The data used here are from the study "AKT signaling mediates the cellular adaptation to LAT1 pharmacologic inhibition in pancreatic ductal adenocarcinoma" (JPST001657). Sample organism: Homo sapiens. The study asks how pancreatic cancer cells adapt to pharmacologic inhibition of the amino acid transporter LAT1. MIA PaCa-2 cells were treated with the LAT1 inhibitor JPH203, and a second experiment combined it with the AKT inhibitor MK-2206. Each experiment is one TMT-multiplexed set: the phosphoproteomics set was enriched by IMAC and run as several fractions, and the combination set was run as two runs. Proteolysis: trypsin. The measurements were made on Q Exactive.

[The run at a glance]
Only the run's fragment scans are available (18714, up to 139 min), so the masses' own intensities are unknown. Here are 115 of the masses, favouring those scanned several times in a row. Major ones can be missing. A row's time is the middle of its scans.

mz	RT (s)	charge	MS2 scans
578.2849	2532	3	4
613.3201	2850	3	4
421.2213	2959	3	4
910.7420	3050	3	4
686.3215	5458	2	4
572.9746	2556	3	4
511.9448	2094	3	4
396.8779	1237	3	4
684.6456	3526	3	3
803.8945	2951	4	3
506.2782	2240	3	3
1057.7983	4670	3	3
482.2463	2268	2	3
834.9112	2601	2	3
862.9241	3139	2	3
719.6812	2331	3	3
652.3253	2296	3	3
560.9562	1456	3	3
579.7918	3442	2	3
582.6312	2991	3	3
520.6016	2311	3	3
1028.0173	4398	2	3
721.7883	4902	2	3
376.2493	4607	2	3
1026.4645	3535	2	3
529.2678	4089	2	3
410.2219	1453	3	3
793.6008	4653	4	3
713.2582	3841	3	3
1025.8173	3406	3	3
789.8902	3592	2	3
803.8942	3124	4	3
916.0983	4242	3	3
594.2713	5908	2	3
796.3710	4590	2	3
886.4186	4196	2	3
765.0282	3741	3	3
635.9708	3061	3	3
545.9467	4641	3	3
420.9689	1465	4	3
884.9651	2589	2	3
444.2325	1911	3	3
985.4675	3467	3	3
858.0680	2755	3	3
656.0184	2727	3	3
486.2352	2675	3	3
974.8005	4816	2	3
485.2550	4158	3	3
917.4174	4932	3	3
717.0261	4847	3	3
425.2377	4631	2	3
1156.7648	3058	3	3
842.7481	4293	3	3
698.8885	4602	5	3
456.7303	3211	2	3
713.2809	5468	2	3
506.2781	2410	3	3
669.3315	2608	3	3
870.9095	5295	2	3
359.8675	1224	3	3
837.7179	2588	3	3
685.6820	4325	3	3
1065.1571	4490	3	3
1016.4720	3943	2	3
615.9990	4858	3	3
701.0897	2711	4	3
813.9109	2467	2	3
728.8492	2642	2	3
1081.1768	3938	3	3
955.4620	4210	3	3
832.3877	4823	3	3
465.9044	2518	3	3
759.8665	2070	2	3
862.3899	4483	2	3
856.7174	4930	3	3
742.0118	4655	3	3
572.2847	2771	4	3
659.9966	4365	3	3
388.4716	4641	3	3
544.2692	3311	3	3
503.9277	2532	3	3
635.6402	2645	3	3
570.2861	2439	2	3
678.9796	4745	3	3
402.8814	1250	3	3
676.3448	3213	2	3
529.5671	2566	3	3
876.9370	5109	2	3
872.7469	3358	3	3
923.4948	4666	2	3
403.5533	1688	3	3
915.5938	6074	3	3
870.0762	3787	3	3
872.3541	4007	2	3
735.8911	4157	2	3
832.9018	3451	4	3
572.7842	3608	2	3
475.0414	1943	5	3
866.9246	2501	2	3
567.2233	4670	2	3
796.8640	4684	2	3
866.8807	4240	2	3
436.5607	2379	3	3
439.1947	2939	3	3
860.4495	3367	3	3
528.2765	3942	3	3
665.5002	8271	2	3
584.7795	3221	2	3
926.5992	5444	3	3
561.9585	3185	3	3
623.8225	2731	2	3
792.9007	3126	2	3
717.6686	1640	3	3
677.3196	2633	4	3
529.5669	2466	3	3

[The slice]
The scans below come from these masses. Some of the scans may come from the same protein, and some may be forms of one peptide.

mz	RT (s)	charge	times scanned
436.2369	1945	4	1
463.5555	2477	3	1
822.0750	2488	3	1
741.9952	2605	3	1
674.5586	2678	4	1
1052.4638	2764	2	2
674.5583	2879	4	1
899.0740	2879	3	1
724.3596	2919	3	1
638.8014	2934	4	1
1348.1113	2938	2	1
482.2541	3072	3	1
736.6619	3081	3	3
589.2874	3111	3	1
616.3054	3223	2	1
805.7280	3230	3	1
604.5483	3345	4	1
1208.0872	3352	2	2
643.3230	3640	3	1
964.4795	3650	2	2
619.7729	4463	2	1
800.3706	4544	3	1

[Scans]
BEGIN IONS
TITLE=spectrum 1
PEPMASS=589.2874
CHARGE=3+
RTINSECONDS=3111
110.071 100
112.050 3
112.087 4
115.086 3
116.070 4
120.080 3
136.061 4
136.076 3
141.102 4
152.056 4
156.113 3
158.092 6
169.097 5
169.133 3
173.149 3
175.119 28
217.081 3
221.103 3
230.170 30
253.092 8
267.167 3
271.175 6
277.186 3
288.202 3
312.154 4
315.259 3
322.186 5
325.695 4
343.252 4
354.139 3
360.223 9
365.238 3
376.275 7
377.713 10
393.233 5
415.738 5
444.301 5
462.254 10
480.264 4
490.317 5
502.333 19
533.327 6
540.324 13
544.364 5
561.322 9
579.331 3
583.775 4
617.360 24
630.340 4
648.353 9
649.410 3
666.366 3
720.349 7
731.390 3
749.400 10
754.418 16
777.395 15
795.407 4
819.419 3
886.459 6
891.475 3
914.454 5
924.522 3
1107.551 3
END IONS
Matches: {"[+229.1629]-YSVS[+79.9663]EHHDTILR": "moderate, 75%", "[+229.1629]-YS[+79.9663]VSEHHDTILR": "very weak, 25%"}
Ions assigned (first sequence):
m/z 110.071: imm. H
m/z 112.087: imm. R-NH3
m/z 136.076: imm. Y
m/z 158.092: y1-NH3+
m/z 175.119: y1+
m/z 217.081: DT internal
m/z 230.170: tag ion
m/z 253.092: HD internal
m/z 271.175: y2-NH3+
m/z 288.202: y2+
m/z 354.139: HDT internal
m/z 365.238: a1+
m/z 377.713: y6++
m/z 393.233: b1+
m/z 462.254: b2-H2O+
m/z 480.264: b2+
m/z 502.333: y4+
m/z 561.322: b3-H2O+
m/z 579.331: b3+
m/z 583.775: b8-H3PO4++
m/z 617.360: y5+
m/z 648.353: b4-H3PO4+
m/z 754.418: y6+
m/z 777.395: b5-H3PO4+
m/z 891.475: y7+
m/z 914.454: b6-H3PO4+

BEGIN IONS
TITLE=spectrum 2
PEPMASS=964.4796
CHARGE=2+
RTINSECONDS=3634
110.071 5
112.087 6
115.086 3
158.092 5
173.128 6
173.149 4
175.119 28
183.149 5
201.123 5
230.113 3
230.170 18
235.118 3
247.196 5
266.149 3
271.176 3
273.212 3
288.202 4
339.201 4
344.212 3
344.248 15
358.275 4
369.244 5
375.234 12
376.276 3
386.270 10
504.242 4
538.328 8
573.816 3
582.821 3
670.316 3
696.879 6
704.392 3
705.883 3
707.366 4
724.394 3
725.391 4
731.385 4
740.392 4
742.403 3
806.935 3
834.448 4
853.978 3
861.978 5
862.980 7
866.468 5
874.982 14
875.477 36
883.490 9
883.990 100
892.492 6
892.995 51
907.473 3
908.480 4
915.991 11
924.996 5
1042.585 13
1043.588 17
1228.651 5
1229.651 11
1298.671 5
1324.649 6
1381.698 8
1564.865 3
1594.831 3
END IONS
Matches: {"[+229.1629]-RM[+15.9949]S[+79.9663]GEPIQTVESIR": "very strong, 99%"}
Ions assigned:
m/z 112.087: imm. R-NH3
m/z 158.092: y1-NH3+
m/z 175.119: y1+
m/z 230.170: tag ion
m/z 271.176: y2-NH3+
m/z 288.202: y2+
m/z 358.275: a1+
m/z 375.234: y3+
m/z 386.270: b1+
m/z 704.392: y6+
m/z 1042.585: y9+
m/z 1228.651: y11+

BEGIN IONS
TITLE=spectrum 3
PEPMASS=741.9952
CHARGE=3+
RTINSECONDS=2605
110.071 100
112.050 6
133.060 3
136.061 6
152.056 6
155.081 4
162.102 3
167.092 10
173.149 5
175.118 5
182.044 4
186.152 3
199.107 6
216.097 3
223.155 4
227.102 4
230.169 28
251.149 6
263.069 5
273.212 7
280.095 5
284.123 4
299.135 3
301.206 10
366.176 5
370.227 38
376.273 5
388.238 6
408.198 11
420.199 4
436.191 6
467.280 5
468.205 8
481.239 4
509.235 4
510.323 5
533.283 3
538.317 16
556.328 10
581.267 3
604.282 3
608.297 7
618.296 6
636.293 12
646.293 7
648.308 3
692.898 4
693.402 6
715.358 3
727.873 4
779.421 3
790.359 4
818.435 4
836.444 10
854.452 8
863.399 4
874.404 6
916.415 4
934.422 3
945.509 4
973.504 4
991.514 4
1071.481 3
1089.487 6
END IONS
Matches: {"[+229.1629]-AS[+79.9663]PAPGSGHPEGPGAHLDM[+15.9949]N": "very strong, 99%"}
Ions assigned:
m/z 110.071: imm. H
m/z 133.060: y1+
m/z 155.081: PG internal
m/z 199.107: PE-CO internal
m/z 216.097: y2-CH4SO+
m/z 223.155: HL-CO internal
m/z 227.102: PE internal
m/z 230.169: tag ion
m/z 251.149: HL internal
m/z 263.069: y2-NH3+
m/z 273.212: a1+
m/z 280.095: y2+
m/z 284.123: PEG internal
m/z 299.135: PGSG internal
m/z 301.206: b1+
m/z 366.176: HLD internal
m/z 370.227: b2-H3PO4+
m/z 436.191: PGSGH internal
m/z 467.280: b3-H3PO4+
m/z 468.205: b2+
m/z 509.235: PEGPGA internal
m/z 538.317: b4-H3PO4+
m/z 581.267: y5-CH4SO+
m/z 608.297: a4+
m/z 636.293: b4+
m/z 779.421: b7-H3PO4+
m/z 790.359: b6+
m/z 836.444: b8-H3PO4+
m/z 863.399: y9-CH4SO+
m/z 916.415: b8-H2O+
m/z 934.422: b8+
m/z 973.504: b9-H3PO4+
m/z 1071.481: b9+
m/z 1089.487: y11-CH4SO+

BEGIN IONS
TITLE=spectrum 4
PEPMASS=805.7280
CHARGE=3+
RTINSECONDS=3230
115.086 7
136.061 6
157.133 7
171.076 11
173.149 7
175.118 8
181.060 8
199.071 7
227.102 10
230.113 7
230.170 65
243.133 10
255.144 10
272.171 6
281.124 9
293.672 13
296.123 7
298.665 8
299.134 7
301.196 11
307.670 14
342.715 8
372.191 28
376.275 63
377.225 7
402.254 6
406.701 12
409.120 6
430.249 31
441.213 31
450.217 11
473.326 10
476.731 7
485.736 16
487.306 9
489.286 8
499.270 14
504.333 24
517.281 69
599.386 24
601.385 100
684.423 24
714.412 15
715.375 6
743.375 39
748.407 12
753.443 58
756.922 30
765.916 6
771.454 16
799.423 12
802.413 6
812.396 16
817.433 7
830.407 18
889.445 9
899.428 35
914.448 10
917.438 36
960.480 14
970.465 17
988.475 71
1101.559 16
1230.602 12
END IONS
Matches: {"[+229.1629]-AESPESSAIESTQST[+79.9663]PQK[+229.1629]": "very strong, 98%"}
Ions assigned:
m/z 227.102: PE internal
m/z 230.113: TQ internal
m/z 230.170: tag ion
m/z 243.133: IE internal
m/z 301.196: y3++
m/z 342.715: y4-H3PO4++
m/z 376.275: y1+
m/z 402.254: a2+
m/z 430.249: b2+
m/z 487.306: y2-NH3+
m/z 489.286: a3+
m/z 499.270: b3-H2O+
m/z 504.333: y2+
m/z 517.281: b3+
m/z 601.385: y3+
m/z 684.423: y4-H3PO4+
m/z 715.375: a5+
m/z 743.375: b5+
m/z 771.454: y5-H3PO4+
m/z 802.413: a6+
m/z 812.396: b6-H2O+
m/z 830.407: b6+
m/z 889.445: a7+
m/z 899.428: b7-H2O+
m/z 917.438: b7+
m/z 960.480: a8+
m/z 970.465: b8-H2O+
m/z 988.475: b8+
m/z 1101.559: b9+
m/z 1230.602: b10+

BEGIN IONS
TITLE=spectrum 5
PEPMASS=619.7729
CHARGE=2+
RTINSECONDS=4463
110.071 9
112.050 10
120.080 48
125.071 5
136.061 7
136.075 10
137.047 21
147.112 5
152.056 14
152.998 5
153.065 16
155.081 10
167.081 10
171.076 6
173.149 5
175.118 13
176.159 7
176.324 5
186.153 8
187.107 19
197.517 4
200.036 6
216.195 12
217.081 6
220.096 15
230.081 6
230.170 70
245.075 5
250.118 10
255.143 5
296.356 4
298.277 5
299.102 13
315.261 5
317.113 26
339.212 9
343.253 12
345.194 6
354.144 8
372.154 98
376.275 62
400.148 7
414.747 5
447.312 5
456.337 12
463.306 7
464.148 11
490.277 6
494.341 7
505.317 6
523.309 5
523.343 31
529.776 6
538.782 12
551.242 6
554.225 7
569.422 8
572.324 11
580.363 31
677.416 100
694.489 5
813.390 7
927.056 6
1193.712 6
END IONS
Matches: unidentified

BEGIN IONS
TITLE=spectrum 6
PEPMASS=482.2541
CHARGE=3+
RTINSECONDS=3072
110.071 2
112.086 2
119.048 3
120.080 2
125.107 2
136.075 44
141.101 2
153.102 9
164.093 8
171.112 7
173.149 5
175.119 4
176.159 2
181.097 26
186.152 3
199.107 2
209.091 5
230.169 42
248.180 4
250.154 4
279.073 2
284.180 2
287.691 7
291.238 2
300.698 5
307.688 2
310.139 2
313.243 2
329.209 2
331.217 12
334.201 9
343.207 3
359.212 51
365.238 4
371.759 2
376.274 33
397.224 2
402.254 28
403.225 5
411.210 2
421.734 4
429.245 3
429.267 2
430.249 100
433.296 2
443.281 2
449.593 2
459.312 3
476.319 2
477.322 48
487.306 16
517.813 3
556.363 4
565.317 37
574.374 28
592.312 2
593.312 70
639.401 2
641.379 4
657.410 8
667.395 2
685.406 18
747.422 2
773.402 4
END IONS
Matches: {"[+229.1629]-EAYPT[+79.9663]PTK[+229.1629]": "very strong, 99%"}
Ions assigned:
m/z 136.075: imm. Y
m/z 171.112: PT-CO internal
m/z 181.097: PT-H2O internal
m/z 199.107: PT internal
m/z 230.169: tag ion
m/z 279.073: PT[+79.9663] internal
m/z 287.691: y3++
m/z 329.209: y4-H3PO4++
m/z 331.217: a1+
m/z 359.212: b1+
m/z 376.274: y1+
m/z 402.254: a2+
m/z 430.249: b2+
m/z 449.593: prec-H3PO4+++
m/z 459.312: y2-H2O+
m/z 477.322: y2+
m/z 556.363: y3-H2O+
m/z 565.317: a3+
m/z 574.374: y3+
m/z 593.312: b3+
m/z 657.410: y4-H3PO4+
m/z 773.402: b5-H3PO4+

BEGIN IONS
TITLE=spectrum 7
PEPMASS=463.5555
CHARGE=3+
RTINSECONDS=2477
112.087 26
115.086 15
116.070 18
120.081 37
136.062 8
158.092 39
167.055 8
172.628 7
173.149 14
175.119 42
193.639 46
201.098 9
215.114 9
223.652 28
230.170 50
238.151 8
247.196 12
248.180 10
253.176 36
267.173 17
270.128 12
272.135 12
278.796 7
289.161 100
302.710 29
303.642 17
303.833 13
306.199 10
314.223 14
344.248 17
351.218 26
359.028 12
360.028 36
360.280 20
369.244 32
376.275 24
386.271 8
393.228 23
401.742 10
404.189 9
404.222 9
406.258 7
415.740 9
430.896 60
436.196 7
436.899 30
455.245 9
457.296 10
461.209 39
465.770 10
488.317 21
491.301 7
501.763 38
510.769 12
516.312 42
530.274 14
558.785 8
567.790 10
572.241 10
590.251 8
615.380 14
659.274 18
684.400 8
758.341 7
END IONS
Matches: {"[+229.1629]-RFVS[+79.9663]EGDGGR": "very strong, 99%"}
Ions assigned:
m/z 112.087: imm. R-NH3
m/z 120.081: imm. F
m/z 158.092: y1-NH3+
m/z 175.119: y1+
m/z 193.639: b1++
m/z 215.114: y2-NH3+
m/z 230.170: tag ion
m/z 267.173: b2++
m/z 272.135: y3-NH3+
m/z 289.161: y3+
m/z 351.218: b4-H3PO4++
m/z 386.271: b1+
m/z 404.189: y4+
m/z 415.740: b5-H3PO4++
m/z 430.896: prec-H3PO4+++
m/z 461.209: y5+
m/z 501.763: b7-H3PO4++
m/z 516.312: b2-NH3+
m/z 530.274: b8-H3PO4++
m/z 558.785: b9-H3PO4++
m/z 572.241: y6-H2O+
m/z 590.251: y6+
m/z 615.380: b3-NH3+
m/z 659.274: y7-H3PO4+
m/z 758.341: y8-H3PO4+

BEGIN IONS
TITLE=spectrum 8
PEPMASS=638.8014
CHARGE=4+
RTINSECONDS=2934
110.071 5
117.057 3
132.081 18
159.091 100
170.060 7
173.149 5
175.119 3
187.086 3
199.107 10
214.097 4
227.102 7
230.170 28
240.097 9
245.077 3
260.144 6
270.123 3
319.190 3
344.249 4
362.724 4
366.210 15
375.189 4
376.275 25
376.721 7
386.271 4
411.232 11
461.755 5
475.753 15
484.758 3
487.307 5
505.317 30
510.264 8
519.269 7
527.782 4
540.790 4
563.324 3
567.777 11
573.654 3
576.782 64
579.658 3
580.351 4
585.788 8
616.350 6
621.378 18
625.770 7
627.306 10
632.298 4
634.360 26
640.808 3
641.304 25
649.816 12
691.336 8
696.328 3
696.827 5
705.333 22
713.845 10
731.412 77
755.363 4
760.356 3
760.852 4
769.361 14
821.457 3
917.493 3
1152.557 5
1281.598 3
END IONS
Matches: {"[+229.1629]-RGHTAS[+79.9663]ESDEQQWPEEK[+229.1629]": "strong, 90%"}
Ions assigned:
m/z 110.071: imm. H
m/z 159.091: imm. W
m/z 199.107: PE-CO internal
m/z 227.102: PE internal
m/z 230.170: tag ion
m/z 245.077: DE internal
m/z 366.210: y4++
m/z 376.275: y1+
m/z 376.721: b5++
m/z 386.271: b1+
m/z 411.232: b6-H3PO4++
m/z 475.753: b7-H3PO4++
m/z 487.307: y2-H2O+
m/z 505.317: y2+
m/z 519.269: b8-H3PO4++
m/z 563.324: b3-NH3+
m/z 576.782: b9-H3PO4++
m/z 580.351: b3+
m/z 616.350: y3-H2O+
m/z 625.770: b9++
m/z 634.360: y3+
m/z 641.304: b10-H3PO4++
m/z 705.333: b11-H3PO4++
m/z 731.412: y4+
m/z 769.361: b12-H3PO4++
m/z 821.457: b6-H3PO4+
m/z 917.493: y5+
m/z 1152.557: b9-H3PO4+
m/z 1281.598: b10-H3PO4+

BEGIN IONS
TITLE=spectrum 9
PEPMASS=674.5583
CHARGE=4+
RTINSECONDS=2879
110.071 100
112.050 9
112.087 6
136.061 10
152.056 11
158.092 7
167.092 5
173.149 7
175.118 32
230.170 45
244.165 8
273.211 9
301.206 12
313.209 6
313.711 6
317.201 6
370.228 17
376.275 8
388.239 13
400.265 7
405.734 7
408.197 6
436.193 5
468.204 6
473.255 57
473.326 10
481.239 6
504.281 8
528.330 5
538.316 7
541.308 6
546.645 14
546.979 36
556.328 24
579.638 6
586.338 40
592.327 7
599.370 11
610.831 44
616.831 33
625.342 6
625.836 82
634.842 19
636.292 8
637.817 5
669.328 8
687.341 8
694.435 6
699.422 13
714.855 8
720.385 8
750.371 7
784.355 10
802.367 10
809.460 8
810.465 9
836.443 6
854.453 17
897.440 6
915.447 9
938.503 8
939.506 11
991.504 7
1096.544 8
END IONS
Matches: {"[+229.1629]-ASPAPGSGHPEGPGAHLDM[+15.9949]NS[+79.9663]LDR": "strong, 90%"}
Ions assigned:
m/z 110.071: imm. H
m/z 112.087: imm. R-NH3
m/z 158.092: y1-NH3+
m/z 175.118: y1+
m/z 230.170: tag ion
m/z 273.211: a1+
m/z 301.206: b1+
m/z 370.228: b2-H2O+
m/z 388.239: b2+
m/z 436.193: PGSGH internal
m/z 528.330: a4+
m/z 538.316: b4-H2O+
m/z 556.328: b4+
m/z 637.817: b12++
m/z 714.855: b14++
m/z 750.371: b15++
m/z 836.443: b8-H2O+
m/z 854.453: b8+
m/z 991.504: b9+

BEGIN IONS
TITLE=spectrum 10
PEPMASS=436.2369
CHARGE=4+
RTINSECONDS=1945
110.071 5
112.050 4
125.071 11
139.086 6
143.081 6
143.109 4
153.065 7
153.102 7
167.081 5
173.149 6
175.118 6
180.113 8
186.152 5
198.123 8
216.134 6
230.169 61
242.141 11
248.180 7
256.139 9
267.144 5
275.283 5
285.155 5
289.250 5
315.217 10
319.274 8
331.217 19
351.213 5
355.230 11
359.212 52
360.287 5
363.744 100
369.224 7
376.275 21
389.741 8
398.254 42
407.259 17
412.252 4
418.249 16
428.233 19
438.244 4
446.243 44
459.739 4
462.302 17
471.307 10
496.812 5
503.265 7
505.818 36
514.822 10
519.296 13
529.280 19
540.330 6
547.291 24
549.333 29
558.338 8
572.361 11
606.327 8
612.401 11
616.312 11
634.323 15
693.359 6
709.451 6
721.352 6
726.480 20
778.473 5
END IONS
Matches: {"[+229.1629]-ETEFLS[+79.9663]PPRK[+229.1629]": "moderate, 70%", "[+229.1629]-ET[+79.9663]EFLSPPRK[+229.1629]": "very weak, 25%"}
Ions assigned (first sequence):
m/z 230.169: tag ion
m/z 315.217: y3++
m/z 331.217: a1+
m/z 351.213: PPR internal
m/z 355.230: y4-NH3++
m/z 359.212: b1+
m/z 363.744: y4++
m/z 376.275: y1+
m/z 398.254: y5-H3PO4++
m/z 428.233: y8+++
m/z 612.401: y3-NH3+
m/z 709.451: y4-NH3+
m/z 726.480: y4+

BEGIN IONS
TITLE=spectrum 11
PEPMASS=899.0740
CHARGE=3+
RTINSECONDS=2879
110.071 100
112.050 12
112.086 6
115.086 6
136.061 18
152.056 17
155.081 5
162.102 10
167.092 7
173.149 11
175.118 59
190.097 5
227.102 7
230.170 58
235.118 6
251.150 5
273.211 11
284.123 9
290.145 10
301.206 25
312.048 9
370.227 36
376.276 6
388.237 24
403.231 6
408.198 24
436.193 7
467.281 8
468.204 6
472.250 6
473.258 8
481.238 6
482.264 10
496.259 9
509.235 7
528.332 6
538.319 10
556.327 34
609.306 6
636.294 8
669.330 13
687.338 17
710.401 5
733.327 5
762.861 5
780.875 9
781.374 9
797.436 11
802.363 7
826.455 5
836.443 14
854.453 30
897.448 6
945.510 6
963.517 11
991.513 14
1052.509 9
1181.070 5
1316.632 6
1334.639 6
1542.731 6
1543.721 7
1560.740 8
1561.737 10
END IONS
Same neutral mass as scan 9, in a different charge state and at about the same time. Recurring here: scan 9's b1+, b2+, b4+, b8+, b9+ and y1+.
Matches: {"[+229.1629]-ASPAPGSGHPEGPGAHLDM[+15.9949]NS[+79.9663]LDR": "very strong, 99%"}
Ions assigned:
m/z 110.071: imm. H
m/z 112.086: imm. R-NH3
m/z 155.081: PG internal
m/z 175.118: y1+
m/z 227.102: PE internal
m/z 230.170: tag ion
m/z 235.118: HP internal
m/z 251.150: HL internal
m/z 273.211: a1+
m/z 284.123: PEG internal
m/z 290.145: y2+
m/z 301.206: b1+
m/z 370.227: b2-H2O+
m/z 388.237: b2+
m/z 403.231: y3+
m/z 436.193: PGSGH internal
m/z 467.281: b3-H2O+
m/z 472.250: y4-H3PO4+
m/z 496.259: b9++
m/z 509.235: PEGPGA internal
m/z 528.332: a4+
m/z 538.319: b4-H2O+
m/z 556.327: b4+
m/z 609.306: b11++
m/z 710.401: b6+
m/z 733.327: y6-H3PO4+
m/z 797.436: b7+
m/z 826.455: a8+
m/z 836.443: b8-H2O+
m/z 854.453: b8+
m/z 963.517: a9+
m/z 991.513: b9+

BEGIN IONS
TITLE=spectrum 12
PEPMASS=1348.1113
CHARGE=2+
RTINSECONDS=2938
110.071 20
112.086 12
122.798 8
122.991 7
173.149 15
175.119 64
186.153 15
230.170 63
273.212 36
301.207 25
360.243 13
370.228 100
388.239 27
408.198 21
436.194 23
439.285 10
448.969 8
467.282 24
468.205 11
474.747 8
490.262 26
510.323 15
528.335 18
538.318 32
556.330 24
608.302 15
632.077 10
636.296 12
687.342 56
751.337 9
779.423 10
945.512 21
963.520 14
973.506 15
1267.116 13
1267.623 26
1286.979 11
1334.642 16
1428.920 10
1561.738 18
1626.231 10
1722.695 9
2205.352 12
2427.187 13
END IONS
Relative to scan 3, this peptide measures about 471.24 Da heavier. The peaks in common include that scan's b1+, b2+ and b4+. Moved by the same mass: scan 3's y2+ to 751.337 (y6+ here).
Matches: {"[+229.1629]-AS[+79.9663]PAPGSGHPEGPGAHLDM[+15.9949]NSLDR": "strong, 90%"}
Ions assigned:
m/z 110.071: imm. H
m/z 112.086: imm. R-NH3
m/z 175.119: y1+
m/z 230.170: tag ion
m/z 273.212: a1+
m/z 301.207: b1+
m/z 370.228: b2-H3PO4+
m/z 436.194: PGSGH internal
m/z 467.282: b3-H3PO4+
m/z 468.205: b2+
m/z 490.262: y4+
m/z 538.318: b4-H3PO4+
m/z 608.302: a4+
m/z 636.296: b4+
m/z 687.342: y6-CH4SO+
m/z 751.337: y6+
m/z 779.423: b7-H3PO4+
m/z 973.506: b9-H3PO4+
m/z 1334.642: y13-CH4SO+

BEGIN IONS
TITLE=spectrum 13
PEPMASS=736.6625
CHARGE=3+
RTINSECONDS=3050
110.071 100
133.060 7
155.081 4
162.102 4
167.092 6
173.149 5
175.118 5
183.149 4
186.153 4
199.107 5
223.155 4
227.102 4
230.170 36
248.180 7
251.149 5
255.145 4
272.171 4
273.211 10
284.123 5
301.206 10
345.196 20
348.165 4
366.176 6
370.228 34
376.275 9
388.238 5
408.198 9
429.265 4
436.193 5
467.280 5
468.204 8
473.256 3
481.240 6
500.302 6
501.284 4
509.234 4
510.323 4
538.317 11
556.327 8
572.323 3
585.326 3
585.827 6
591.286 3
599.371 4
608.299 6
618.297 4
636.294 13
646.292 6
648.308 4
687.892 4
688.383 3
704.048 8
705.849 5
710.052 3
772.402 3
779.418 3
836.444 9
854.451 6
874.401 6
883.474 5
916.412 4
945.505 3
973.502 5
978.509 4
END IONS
Against scan 3, this peptide measures about 16.00 Da lighter. The peaks in common include that scan's b1+, b2+, b4+ and y1+.
Matches: {"[+229.1629]-AS[+79.9663]PAPGSGHPEGPGAHLDMN": "strong, 90%"}
Ions assigned:
m/z 110.071: imm. H
m/z 133.060: y1+
m/z 155.081: PG internal
m/z 199.107: PE-CO internal
m/z 223.155: HL-CO internal
m/z 227.102: PE internal
m/z 230.170: tag ion
m/z 251.149: HL internal
m/z 273.211: a1+
m/z 284.123: PEG internal
m/z 301.206: b1+
m/z 366.176: HLD internal
m/z 370.228: b2-H3PO4+
m/z 436.193: PGSGH internal
m/z 467.280: b3-H3PO4+
m/z 468.204: b2+
m/z 509.234: PEGPGA internal
m/z 538.317: b4-H3PO4+
m/z 591.286: PGAHLD internal
m/z 608.299: a4+
m/z 636.294: b4+
m/z 705.849: b14-H3PO4++
m/z 779.418: b7-H3PO4+
m/z 836.444: b8-H3PO4+
m/z 916.412: b8-H2O+
m/z 973.502: b9-H3PO4+

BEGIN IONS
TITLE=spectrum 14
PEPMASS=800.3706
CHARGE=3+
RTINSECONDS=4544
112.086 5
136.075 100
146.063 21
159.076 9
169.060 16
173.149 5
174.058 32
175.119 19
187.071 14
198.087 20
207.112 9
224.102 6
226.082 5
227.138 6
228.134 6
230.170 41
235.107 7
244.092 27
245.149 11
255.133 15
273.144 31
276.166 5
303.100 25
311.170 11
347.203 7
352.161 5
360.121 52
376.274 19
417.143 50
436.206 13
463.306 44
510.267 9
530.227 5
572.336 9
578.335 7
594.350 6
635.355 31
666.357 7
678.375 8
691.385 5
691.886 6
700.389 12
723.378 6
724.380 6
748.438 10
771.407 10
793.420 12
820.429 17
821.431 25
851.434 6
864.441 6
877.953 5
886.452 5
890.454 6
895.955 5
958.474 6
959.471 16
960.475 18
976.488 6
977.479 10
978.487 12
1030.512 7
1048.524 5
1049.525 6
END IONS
Matches: {"[+42.0106]-MEGGLADGEPDRTS[+79.9663]LLGDSK[+229.1629]": "weak, 55%", "[+42.0106]-MEGGLADGEPDRT[+79.9663]SLLGDSK[+229.1629]": "weak, 40%"}
Ions assigned (first sequence):
m/z 112.086: imm. R-NH3
m/z 146.063: a1+
m/z 174.058: b1+
m/z 226.082: EGG-H2O internal
m/z 228.134: GGL internal
m/z 230.170: tag ion
m/z 244.092: EGG internal
m/z 303.100: b2+
m/z 360.121: b3+
m/z 376.274: y1+
m/z 417.143: b4+
m/z 463.306: y2+
m/z 530.227: b5+
m/z 578.335: y3+
m/z 594.350: y9-H3PO4++
m/z 635.355: y4+
m/z 700.389: y11-H3PO4++
m/z 748.438: y5+
m/z 793.420: y13-H3PO4++
m/z 886.452: y15-H3PO4++

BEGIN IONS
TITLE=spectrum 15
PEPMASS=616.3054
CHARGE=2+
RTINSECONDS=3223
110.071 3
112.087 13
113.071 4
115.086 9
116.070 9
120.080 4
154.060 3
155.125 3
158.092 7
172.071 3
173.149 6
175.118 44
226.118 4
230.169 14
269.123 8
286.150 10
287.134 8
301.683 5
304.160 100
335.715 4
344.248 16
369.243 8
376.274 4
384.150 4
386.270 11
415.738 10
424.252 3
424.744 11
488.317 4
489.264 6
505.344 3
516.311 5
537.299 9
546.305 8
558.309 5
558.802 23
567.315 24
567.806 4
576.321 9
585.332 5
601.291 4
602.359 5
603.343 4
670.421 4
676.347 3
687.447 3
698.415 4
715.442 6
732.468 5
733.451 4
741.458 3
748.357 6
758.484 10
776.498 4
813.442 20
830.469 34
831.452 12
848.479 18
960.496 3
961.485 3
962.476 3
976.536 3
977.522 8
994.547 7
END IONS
Matches: {"[+229.1629]-RFS[+79.9663]LDER": "very strong, 99%"}
Ions assigned:
m/z 112.087: imm. R-NH3
m/z 120.080: imm. F
m/z 158.092: y1-NH3+
m/z 175.118: y1+
m/z 230.169: tag ion
m/z 286.150: y2-H2O+
m/z 287.134: y2-NH3+
m/z 304.160: y2+
m/z 386.270: b1+
m/z 415.738: b5-H3PO4++
m/z 505.344: a2+
m/z 516.311: b2-NH3+
m/z 567.315: prec-H3PO4++
m/z 601.291: y5-H3PO4+
m/z 602.359: b3-H3PO4+
m/z 715.442: b4-H3PO4+
m/z 748.357: y6-H3PO4+
m/z 830.469: b5-H3PO4+

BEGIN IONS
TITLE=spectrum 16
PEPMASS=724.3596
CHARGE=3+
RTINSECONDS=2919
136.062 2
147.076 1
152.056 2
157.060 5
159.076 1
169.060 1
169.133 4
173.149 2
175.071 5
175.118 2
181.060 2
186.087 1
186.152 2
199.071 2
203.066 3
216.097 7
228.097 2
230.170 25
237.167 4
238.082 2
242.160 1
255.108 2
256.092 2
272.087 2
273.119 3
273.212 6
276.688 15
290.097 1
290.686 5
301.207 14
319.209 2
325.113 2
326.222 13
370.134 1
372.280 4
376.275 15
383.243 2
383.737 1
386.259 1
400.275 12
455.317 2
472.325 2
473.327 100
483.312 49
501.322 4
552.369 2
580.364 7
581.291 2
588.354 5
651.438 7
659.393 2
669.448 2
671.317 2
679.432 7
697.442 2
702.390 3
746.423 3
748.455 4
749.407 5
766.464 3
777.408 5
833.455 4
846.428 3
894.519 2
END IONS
Matches: {"[+229.1629]-AVT[+79.9663]PVSQGSNSSSADPK[+229.1629] isolated at M+1": "very strong, 99%"}
Ions assigned:
m/z 147.076: SS-CO internal
m/z 157.060: SS-H2O internal
m/z 159.076: SA internal
m/z 175.071: SS internal
m/z 186.087: QG internal
m/z 216.097: SQ internal
m/z 230.170: tag ion
m/z 237.167: y2++
m/z 255.108: SQG-H2O internal
m/z 273.119: SQG internal
m/z 273.212: a1+
m/z 301.207: b1+
m/z 372.280: a2+
m/z 376.275: y1+
m/z 400.275: b2+
m/z 455.317: y2-H2O+
m/z 473.327: y2+
m/z 483.312: b3-H3PO4+
m/z 580.364: b4-H3PO4+
m/z 581.291: b3+
m/z 588.354: y3+
m/z 659.393: y4+
m/z 679.432: b5-H3PO4+
m/z 746.423: y5+
m/z 766.464: b6-H3PO4+
m/z 777.408: b5+
m/z 833.455: y6+
m/z 846.428: b6-H2O+
m/z 894.519: b7-H3PO4+

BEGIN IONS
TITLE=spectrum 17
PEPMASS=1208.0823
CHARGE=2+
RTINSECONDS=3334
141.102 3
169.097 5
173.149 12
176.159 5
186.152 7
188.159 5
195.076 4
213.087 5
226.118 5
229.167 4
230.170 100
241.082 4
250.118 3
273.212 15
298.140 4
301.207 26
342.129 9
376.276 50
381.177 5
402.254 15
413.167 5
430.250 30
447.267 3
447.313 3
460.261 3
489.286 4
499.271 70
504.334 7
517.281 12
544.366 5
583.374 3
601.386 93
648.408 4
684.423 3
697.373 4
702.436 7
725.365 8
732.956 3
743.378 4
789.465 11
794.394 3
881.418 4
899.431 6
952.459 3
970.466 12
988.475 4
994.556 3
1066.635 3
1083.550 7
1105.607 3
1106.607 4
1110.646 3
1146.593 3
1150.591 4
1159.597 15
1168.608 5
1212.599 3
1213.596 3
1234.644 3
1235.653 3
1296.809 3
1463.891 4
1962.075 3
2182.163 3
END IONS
Same neutral mass as scan 4, in a different charge state, but 2 min later. A modification may sit on another residue here, which would move the fragments between the two sites. Shared peaks include scan 4's b2+, b3+, b5+, y1+, y2+ and y3+.
Matches: {"[+229.1629]-AESPES[+79.9663]SAIESTQSTPQK[+229.1629]": "weak, 50%", "[+229.1629]-AESPESS[+79.9663]AIESTQSTPQK[+229.1629]": "very weak, 35%", "none of these": "very weak, 15%"}
Ions assigned (first sequence):
m/z 226.118: PQ internal
m/z 230.170: tag ion
m/z 273.212: a1+
m/z 301.207: b1+
m/z 376.276: y1+
m/z 402.254: a2+
m/z 430.250: b2+
m/z 489.286: a3+
m/z 499.271: b3-H2O+
m/z 504.334: y2+
m/z 517.281: b3+
m/z 583.374: y3-H2O+
m/z 601.386: y3+
m/z 684.423: y4-H2O+
m/z 702.436: y4+
m/z 725.365: b5-H2O+
m/z 743.378: b5+
m/z 789.465: y5+
m/z 899.431: b7-H3PO4+
m/z 970.466: b8-H3PO4+
m/z 1083.550: b9-H3PO4+
m/z 1105.607: y8+
m/z 1106.607: y8+ isotope
m/z 1212.599: b10-H3PO4+
m/z 1213.596: b10-H3PO4+ isotope
m/z 1234.644: y9+
m/z 1235.653: y9+ isotope

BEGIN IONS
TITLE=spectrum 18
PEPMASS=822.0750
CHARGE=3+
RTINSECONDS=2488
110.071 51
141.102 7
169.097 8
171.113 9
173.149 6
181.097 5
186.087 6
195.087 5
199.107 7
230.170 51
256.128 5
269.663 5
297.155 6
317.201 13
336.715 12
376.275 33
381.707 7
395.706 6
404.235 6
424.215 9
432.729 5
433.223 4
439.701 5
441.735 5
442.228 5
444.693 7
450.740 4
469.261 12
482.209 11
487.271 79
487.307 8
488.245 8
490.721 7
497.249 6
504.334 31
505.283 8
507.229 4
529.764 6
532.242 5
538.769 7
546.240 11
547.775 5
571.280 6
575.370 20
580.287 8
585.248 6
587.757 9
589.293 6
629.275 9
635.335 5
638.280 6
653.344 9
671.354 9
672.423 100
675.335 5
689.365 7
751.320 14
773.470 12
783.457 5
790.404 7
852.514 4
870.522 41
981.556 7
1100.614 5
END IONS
Matches: {"[+229.1629]-SST[+79.9663]PSHGQTTATEPTPAQK[+229.1629]": "strong, 90%", "[+229.1629]-SSTPS[+79.9663]HGQTTATEPTPAQK[+229.1629]": "very weak, 5%"}
Ions assigned (first sequence):
m/z 110.071: imm. H
m/z 141.102: PA-CO internal
m/z 169.097: PA internal
m/z 171.113: PT-CO internal
m/z 181.097: PT-H2O internal
m/z 186.087: GQ internal
m/z 195.087: HG internal
m/z 199.107: PT internal
m/z 230.170: tag ion
m/z 297.155: PAQ internal
m/z 317.201: b1+
m/z 336.715: y4++
m/z 376.275: y1+
m/z 404.235: b2+
m/z 433.223: b7-H3PO4++
m/z 444.693: b6-H2O++
m/z 482.209: b7++
m/z 487.271: b3-H3PO4+
m/z 487.307: y2-NH3+
m/z 497.249: b8-H3PO4++
m/z 504.334: y2+
m/z 507.229: PSHGQ internal
m/z 546.240: b8++
m/z 547.775: b9-H3PO4++
m/z 575.370: y3+
m/z 585.248: b3+
m/z 587.757: b9-H2O++
m/z 638.280: b10-H2O++
m/z 671.354: b5-H3PO4+
m/z 672.423: y4+
m/z 751.320: b5-H2O+
m/z 773.470: y5+
m/z 852.514: y6-H2O+
m/z 870.522: y6+
m/z 981.556: y7-H2O+
m/z 1100.614: y8+

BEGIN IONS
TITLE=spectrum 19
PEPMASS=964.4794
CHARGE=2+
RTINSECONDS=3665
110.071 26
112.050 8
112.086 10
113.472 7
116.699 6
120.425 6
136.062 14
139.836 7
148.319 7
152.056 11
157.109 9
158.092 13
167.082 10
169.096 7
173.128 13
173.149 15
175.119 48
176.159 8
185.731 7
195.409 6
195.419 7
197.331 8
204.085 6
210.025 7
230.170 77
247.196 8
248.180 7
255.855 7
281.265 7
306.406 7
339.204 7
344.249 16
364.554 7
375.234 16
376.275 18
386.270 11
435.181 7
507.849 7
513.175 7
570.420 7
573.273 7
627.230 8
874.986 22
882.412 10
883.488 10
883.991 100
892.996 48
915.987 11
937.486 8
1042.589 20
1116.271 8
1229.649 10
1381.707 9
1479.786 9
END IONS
Same precursor as scan 2. The peaks in common include that scan's b1+, y1+, y3+ and y9+.
Matches: {"[+229.1629]-RM[+15.9949]S[+79.9663]GEPIQTVESIR": "strong, 90%"}
Ions assigned:
m/z 112.086: imm. R-NH3
m/z 157.109: y1-H2O+
m/z 158.092: y1-NH3+
m/z 175.119: y1+
m/z 230.170: tag ion
m/z 375.234: y3+
m/z 386.270: b1+
m/z 1042.589: y9+

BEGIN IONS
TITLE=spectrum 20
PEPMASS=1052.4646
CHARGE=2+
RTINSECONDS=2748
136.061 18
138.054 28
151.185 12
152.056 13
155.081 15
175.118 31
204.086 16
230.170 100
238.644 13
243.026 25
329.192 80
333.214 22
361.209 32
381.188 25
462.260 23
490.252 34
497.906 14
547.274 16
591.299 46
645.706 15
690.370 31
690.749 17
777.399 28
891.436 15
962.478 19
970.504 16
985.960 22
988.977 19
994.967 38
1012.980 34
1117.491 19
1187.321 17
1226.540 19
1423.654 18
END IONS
Matches: {"[+229.1629]-METVSNASSSSNPSS[+79.9663]PGR": "moderate, 70%", "[+229.1629]-METVSNASS[+79.9663]SSNPSSPGR": "very weak, 5%", "[+229.1629]-METVSNASSSSNPS[+79.9663]SPGR": "very weak, 5%", "[+229.1629]-METVSNAS[+79.9663]SSSNPSSPGR": "very weak, 5%"}
Ions assigned (first sequence):
m/z 155.081: PG internal
m/z 175.118: y1+
m/z 230.170: tag ion
m/z 329.192: y3+
m/z 333.214: a1+
m/z 361.209: b1+
m/z 462.260: a2+
m/z 490.252: b2+
m/z 591.299: b3+
m/z 690.370: b4+
m/z 777.399: b5+
m/z 891.436: b6+
m/z 962.478: b7+

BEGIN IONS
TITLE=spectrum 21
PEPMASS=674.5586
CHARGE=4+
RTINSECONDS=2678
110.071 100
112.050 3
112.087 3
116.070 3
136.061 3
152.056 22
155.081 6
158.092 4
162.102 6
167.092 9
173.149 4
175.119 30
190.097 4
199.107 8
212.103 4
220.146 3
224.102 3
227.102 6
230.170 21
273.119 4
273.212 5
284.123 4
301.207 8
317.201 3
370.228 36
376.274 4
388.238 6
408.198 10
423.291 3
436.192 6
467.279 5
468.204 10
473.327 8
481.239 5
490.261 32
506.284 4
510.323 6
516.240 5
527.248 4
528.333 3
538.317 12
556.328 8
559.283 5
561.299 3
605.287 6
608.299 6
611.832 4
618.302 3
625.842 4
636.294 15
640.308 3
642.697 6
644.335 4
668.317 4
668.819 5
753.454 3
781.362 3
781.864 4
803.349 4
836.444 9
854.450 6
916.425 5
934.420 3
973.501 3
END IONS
The same neutral mass as scan 12, at another charge, but 4 min earlier. Recurring here: that scan's b1+, b2+, b4+, y1+ and y4+.
Matches: {"[+229.1629]-AS[+79.9663]PAPGSGHPEGPGAHLDM[+15.9949]NSLDR": "strong, 90%"}
Ions assigned:
m/z 110.071: imm. H
m/z 112.087: imm. R-NH3
m/z 155.081: PG internal
m/z 158.092: y1-NH3+
m/z 175.119: y1+
m/z 199.107: PE-CO internal
m/z 212.103: GPG internal
m/z 227.102: PE internal
m/z 230.170: tag ion
m/z 273.119: y2-NH3+
m/z 273.212: a1+
m/z 284.123: PEG internal
m/z 301.207: b1+
m/z 370.228: b2-H3PO4+
m/z 436.192: PGSGH internal
m/z 467.279: b3-H3PO4+
m/z 468.204: b2+
m/z 490.261: y4+
m/z 538.317: b4-H3PO4+
m/z 608.299: a4+
m/z 636.294: b4+
m/z 836.444: b8-H3PO4+
m/z 934.420: b8+
m/z 973.501: b9-H3PO4+

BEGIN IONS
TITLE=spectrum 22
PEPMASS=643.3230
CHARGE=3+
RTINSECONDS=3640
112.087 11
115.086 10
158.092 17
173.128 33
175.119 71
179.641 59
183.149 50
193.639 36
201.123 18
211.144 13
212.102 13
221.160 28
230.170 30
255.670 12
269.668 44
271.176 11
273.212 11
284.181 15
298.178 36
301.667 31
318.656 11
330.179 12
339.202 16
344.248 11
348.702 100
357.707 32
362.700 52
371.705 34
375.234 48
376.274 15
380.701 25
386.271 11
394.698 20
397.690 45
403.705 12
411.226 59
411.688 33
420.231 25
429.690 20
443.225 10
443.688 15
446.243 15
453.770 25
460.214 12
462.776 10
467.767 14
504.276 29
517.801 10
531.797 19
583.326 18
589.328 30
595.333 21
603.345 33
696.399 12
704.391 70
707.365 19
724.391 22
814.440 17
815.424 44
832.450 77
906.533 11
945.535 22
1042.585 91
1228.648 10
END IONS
The same neutral mass as scan 2, in a different charge state and at about the same time. Shared peaks include that scan's b1+, y1+, y3+, y6+, y9+ and y11+.
Matches: {"[+229.1629]-RM[+15.9949]S[+79.9663]GEPIQTVESIR": "very strong, 99%"}
Ions assigned:
m/z 112.087: imm. R-NH3
m/z 158.092: y1-NH3+
m/z 175.119: y1+
m/z 193.639: b1++
m/z 230.170: tag ion
m/z 271.176: y2-NH3+
m/z 301.667: b3-H3PO4++
m/z 330.179: b4-H3PO4++
m/z 339.202: PIQ internal
m/z 375.234: y3+
m/z 386.271: b1+
m/z 394.698: b5-H3PO4++
m/z 443.225: b6-H3PO4++
m/z 443.688: b5++
m/z 504.276: y4+
m/z 603.345: y5+
m/z 704.391: y6+
m/z 814.440: y7-H2O+
m/z 815.424: y7-NH3+
m/z 832.450: y7+
m/z 945.535: y8+
m/z 1042.585: y9+
m/z 1228.648: y11+

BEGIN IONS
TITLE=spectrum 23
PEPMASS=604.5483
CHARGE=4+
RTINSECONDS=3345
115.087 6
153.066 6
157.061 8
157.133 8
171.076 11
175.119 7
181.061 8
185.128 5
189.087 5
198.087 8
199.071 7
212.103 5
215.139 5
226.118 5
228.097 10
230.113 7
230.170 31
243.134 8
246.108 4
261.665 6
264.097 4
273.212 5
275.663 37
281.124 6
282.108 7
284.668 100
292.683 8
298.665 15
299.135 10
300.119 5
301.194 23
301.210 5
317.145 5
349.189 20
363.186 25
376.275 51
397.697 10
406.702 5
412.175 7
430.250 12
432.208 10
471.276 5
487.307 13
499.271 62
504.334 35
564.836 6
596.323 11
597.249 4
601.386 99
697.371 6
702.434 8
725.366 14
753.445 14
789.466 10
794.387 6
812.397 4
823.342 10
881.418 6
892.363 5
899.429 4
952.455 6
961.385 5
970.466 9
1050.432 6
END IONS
The same neutral mass as scan 4, at another charge, but 2 min later. A modification may sit on another residue here, which would move the fragments between the two sites. Recurring here: that scan's b2+, y1+, y2+, y3+ and y3++.
Matches: {"[+229.1629]-AES[+79.9663]PESSAIESTQSTPQK[+229.1629]": "very strong, 99%"}
Ions assigned:
m/z 157.133: AI-CO internal
m/z 171.076: ST-H2O internal
m/z 185.128: AI internal
m/z 189.087: ST internal
m/z 212.103: TQ-H2O internal
m/z 215.139: IE-CO internal
m/z 226.118: PQ internal
m/z 228.097: SSA-H2O internal
m/z 230.113: TQ internal
m/z 230.170: tag ion
m/z 243.134: IE internal
m/z 246.108: SSA internal
m/z 273.212: a1+
m/z 292.683: y3-NH3++
m/z 299.135: STQ-H2O internal
m/z 301.194: y3++
m/z 301.210: b1+
m/z 317.145: STQ internal
m/z 376.275: y1+
m/z 430.250: b2+
m/z 487.307: y2-NH3+
m/z 499.271: b3-H3PO4+
m/z 504.334: y2+
m/z 596.323: b4-H3PO4+
m/z 597.249: b3+
m/z 601.386: y3+
m/z 702.434: y4+
m/z 725.366: b5-H3PO4+
m/z 789.466: y5+
m/z 812.397: b6-H3PO4+
m/z 823.342: b5+
m/z 892.363: b6-H2O+
m/z 899.429: b7-H3PO4+
m/z 970.466: b8-H3PO4+
m/z 1050.432: b8-H2O+

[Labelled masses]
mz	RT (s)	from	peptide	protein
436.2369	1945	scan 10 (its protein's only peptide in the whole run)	[+229.1629]-ETEFLS[+79.9663]PPRK[+229.1629] (site uncertain)	TMPO (rests on one peptide)
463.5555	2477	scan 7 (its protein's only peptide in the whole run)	[+229.1629]-RFVS[+79.9663]EGDGGR	PDCD4 (rests on one peptide)
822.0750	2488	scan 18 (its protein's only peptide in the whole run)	[+229.1629]-SST[+79.9663]PSHGQTTATEPTPAQK[+229.1629] (site uncertain)	BCL9 (rests on one peptide)
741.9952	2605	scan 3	[+229.1629]-AS[+79.9663]PAPGSGHPEGPGAHLDM[+15.9949]N	TOMM70
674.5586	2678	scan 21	[+229.1629]-AS[+79.9663]PAPGSGHPEGPGAHLDM[+15.9949]NSLDR	TOMM70
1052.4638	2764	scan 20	[+229.1629]-METVSNASSSSNPSS[+79.9663]PGR (site uncertain)	PDS5B
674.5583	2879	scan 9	[+229.1629]-ASPAPGSGHPEGPGAHLDM[+15.9949]NS[+79.9663]LDR	TOMM70
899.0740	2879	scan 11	[+229.1629]-ASPAPGSGHPEGPGAHLDM[+15.9949]NS[+79.9663]LDR	TOMM70
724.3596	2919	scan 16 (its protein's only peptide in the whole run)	[+229.1629]-AVT[+79.9663]PVSQGSNSSSADPK[+229.1629] isolated at M+1	BCL9 (rests on one peptide)
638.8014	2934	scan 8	[+229.1629]-RGHTAS[+79.9663]ESDEQQWPEEK[+229.1629]	PDS5B
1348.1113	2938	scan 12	[+229.1629]-AS[+79.9663]PAPGSGHPEGPGAHLDM[+15.9949]NSLDR	TOMM70
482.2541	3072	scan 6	[+229.1629]-EAYPT[+79.9663]PTK[+229.1629]	OSBPL8
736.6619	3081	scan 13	[+229.1629]-AS[+79.9663]PAPGSGHPEGPGAHLDMN	TOMM70
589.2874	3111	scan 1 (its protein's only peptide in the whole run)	[+229.1629]-YSVS[+79.9663]EHHDTILR (site uncertain)	DNTTIP2 (rests on one peptide)
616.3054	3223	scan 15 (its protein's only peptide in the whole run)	[+229.1629]-RFS[+79.9663]LDER	KDM3B (rests on one peptide)
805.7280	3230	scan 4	[+229.1629]-AESPESSAIESTQST[+79.9663]PQK[+229.1629]	PDS5B
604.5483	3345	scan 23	[+229.1629]-AES[+79.9663]PESSAIESTQSTPQK[+229.1629]	PDS5B
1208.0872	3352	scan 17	[+229.1629]-AESPES[+79.9663]SAIESTQSTPQK[+229.1629] (site uncertain)	PDS5B
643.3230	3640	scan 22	[+229.1629]-RM[+15.9949]S[+79.9663]GEPIQTVESIR	RPRD2
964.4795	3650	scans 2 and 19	[+229.1629]-RM[+15.9949]S[+79.9663]GEPIQTVESIR	RPRD2
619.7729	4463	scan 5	unknown	-
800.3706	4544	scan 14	[+42.0106]-MEGGLADGEPDRTS[+79.9663]LLGDSK[+229.1629] (site uncertain)	OSBPL8

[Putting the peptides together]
- Scans 3, 9, 11, 12, 13 and 21: 2 peptides of Mitochondrial import receptor subunit TOM70 (TOMM70, O94826). These scans cover residues 90-113 of its 608 residues.
- Scans 4, 8, 17, 20 and 23: 3 peptides of Sister chromatid cohesion protein PDS5 homolog B (PDS5B, Q9NTI5). These scans cover residues 1152-1169, 1252-1268 and 1356-1373 of its 1447 residues.
- Scans 6 and 14: 2 peptides of Oxysterol-binding protein-related protein 8 (OSBPL8, Q9BZF1). These scans cover residues 1-20 and 50-57 of its 889 residues.
- Scans 16 and 18: 2 peptides of B-cell CLL/lymphoma 9 protein (BCL9, O00512). These scans cover residues 153-171 and 313-329 of its 1426 residues.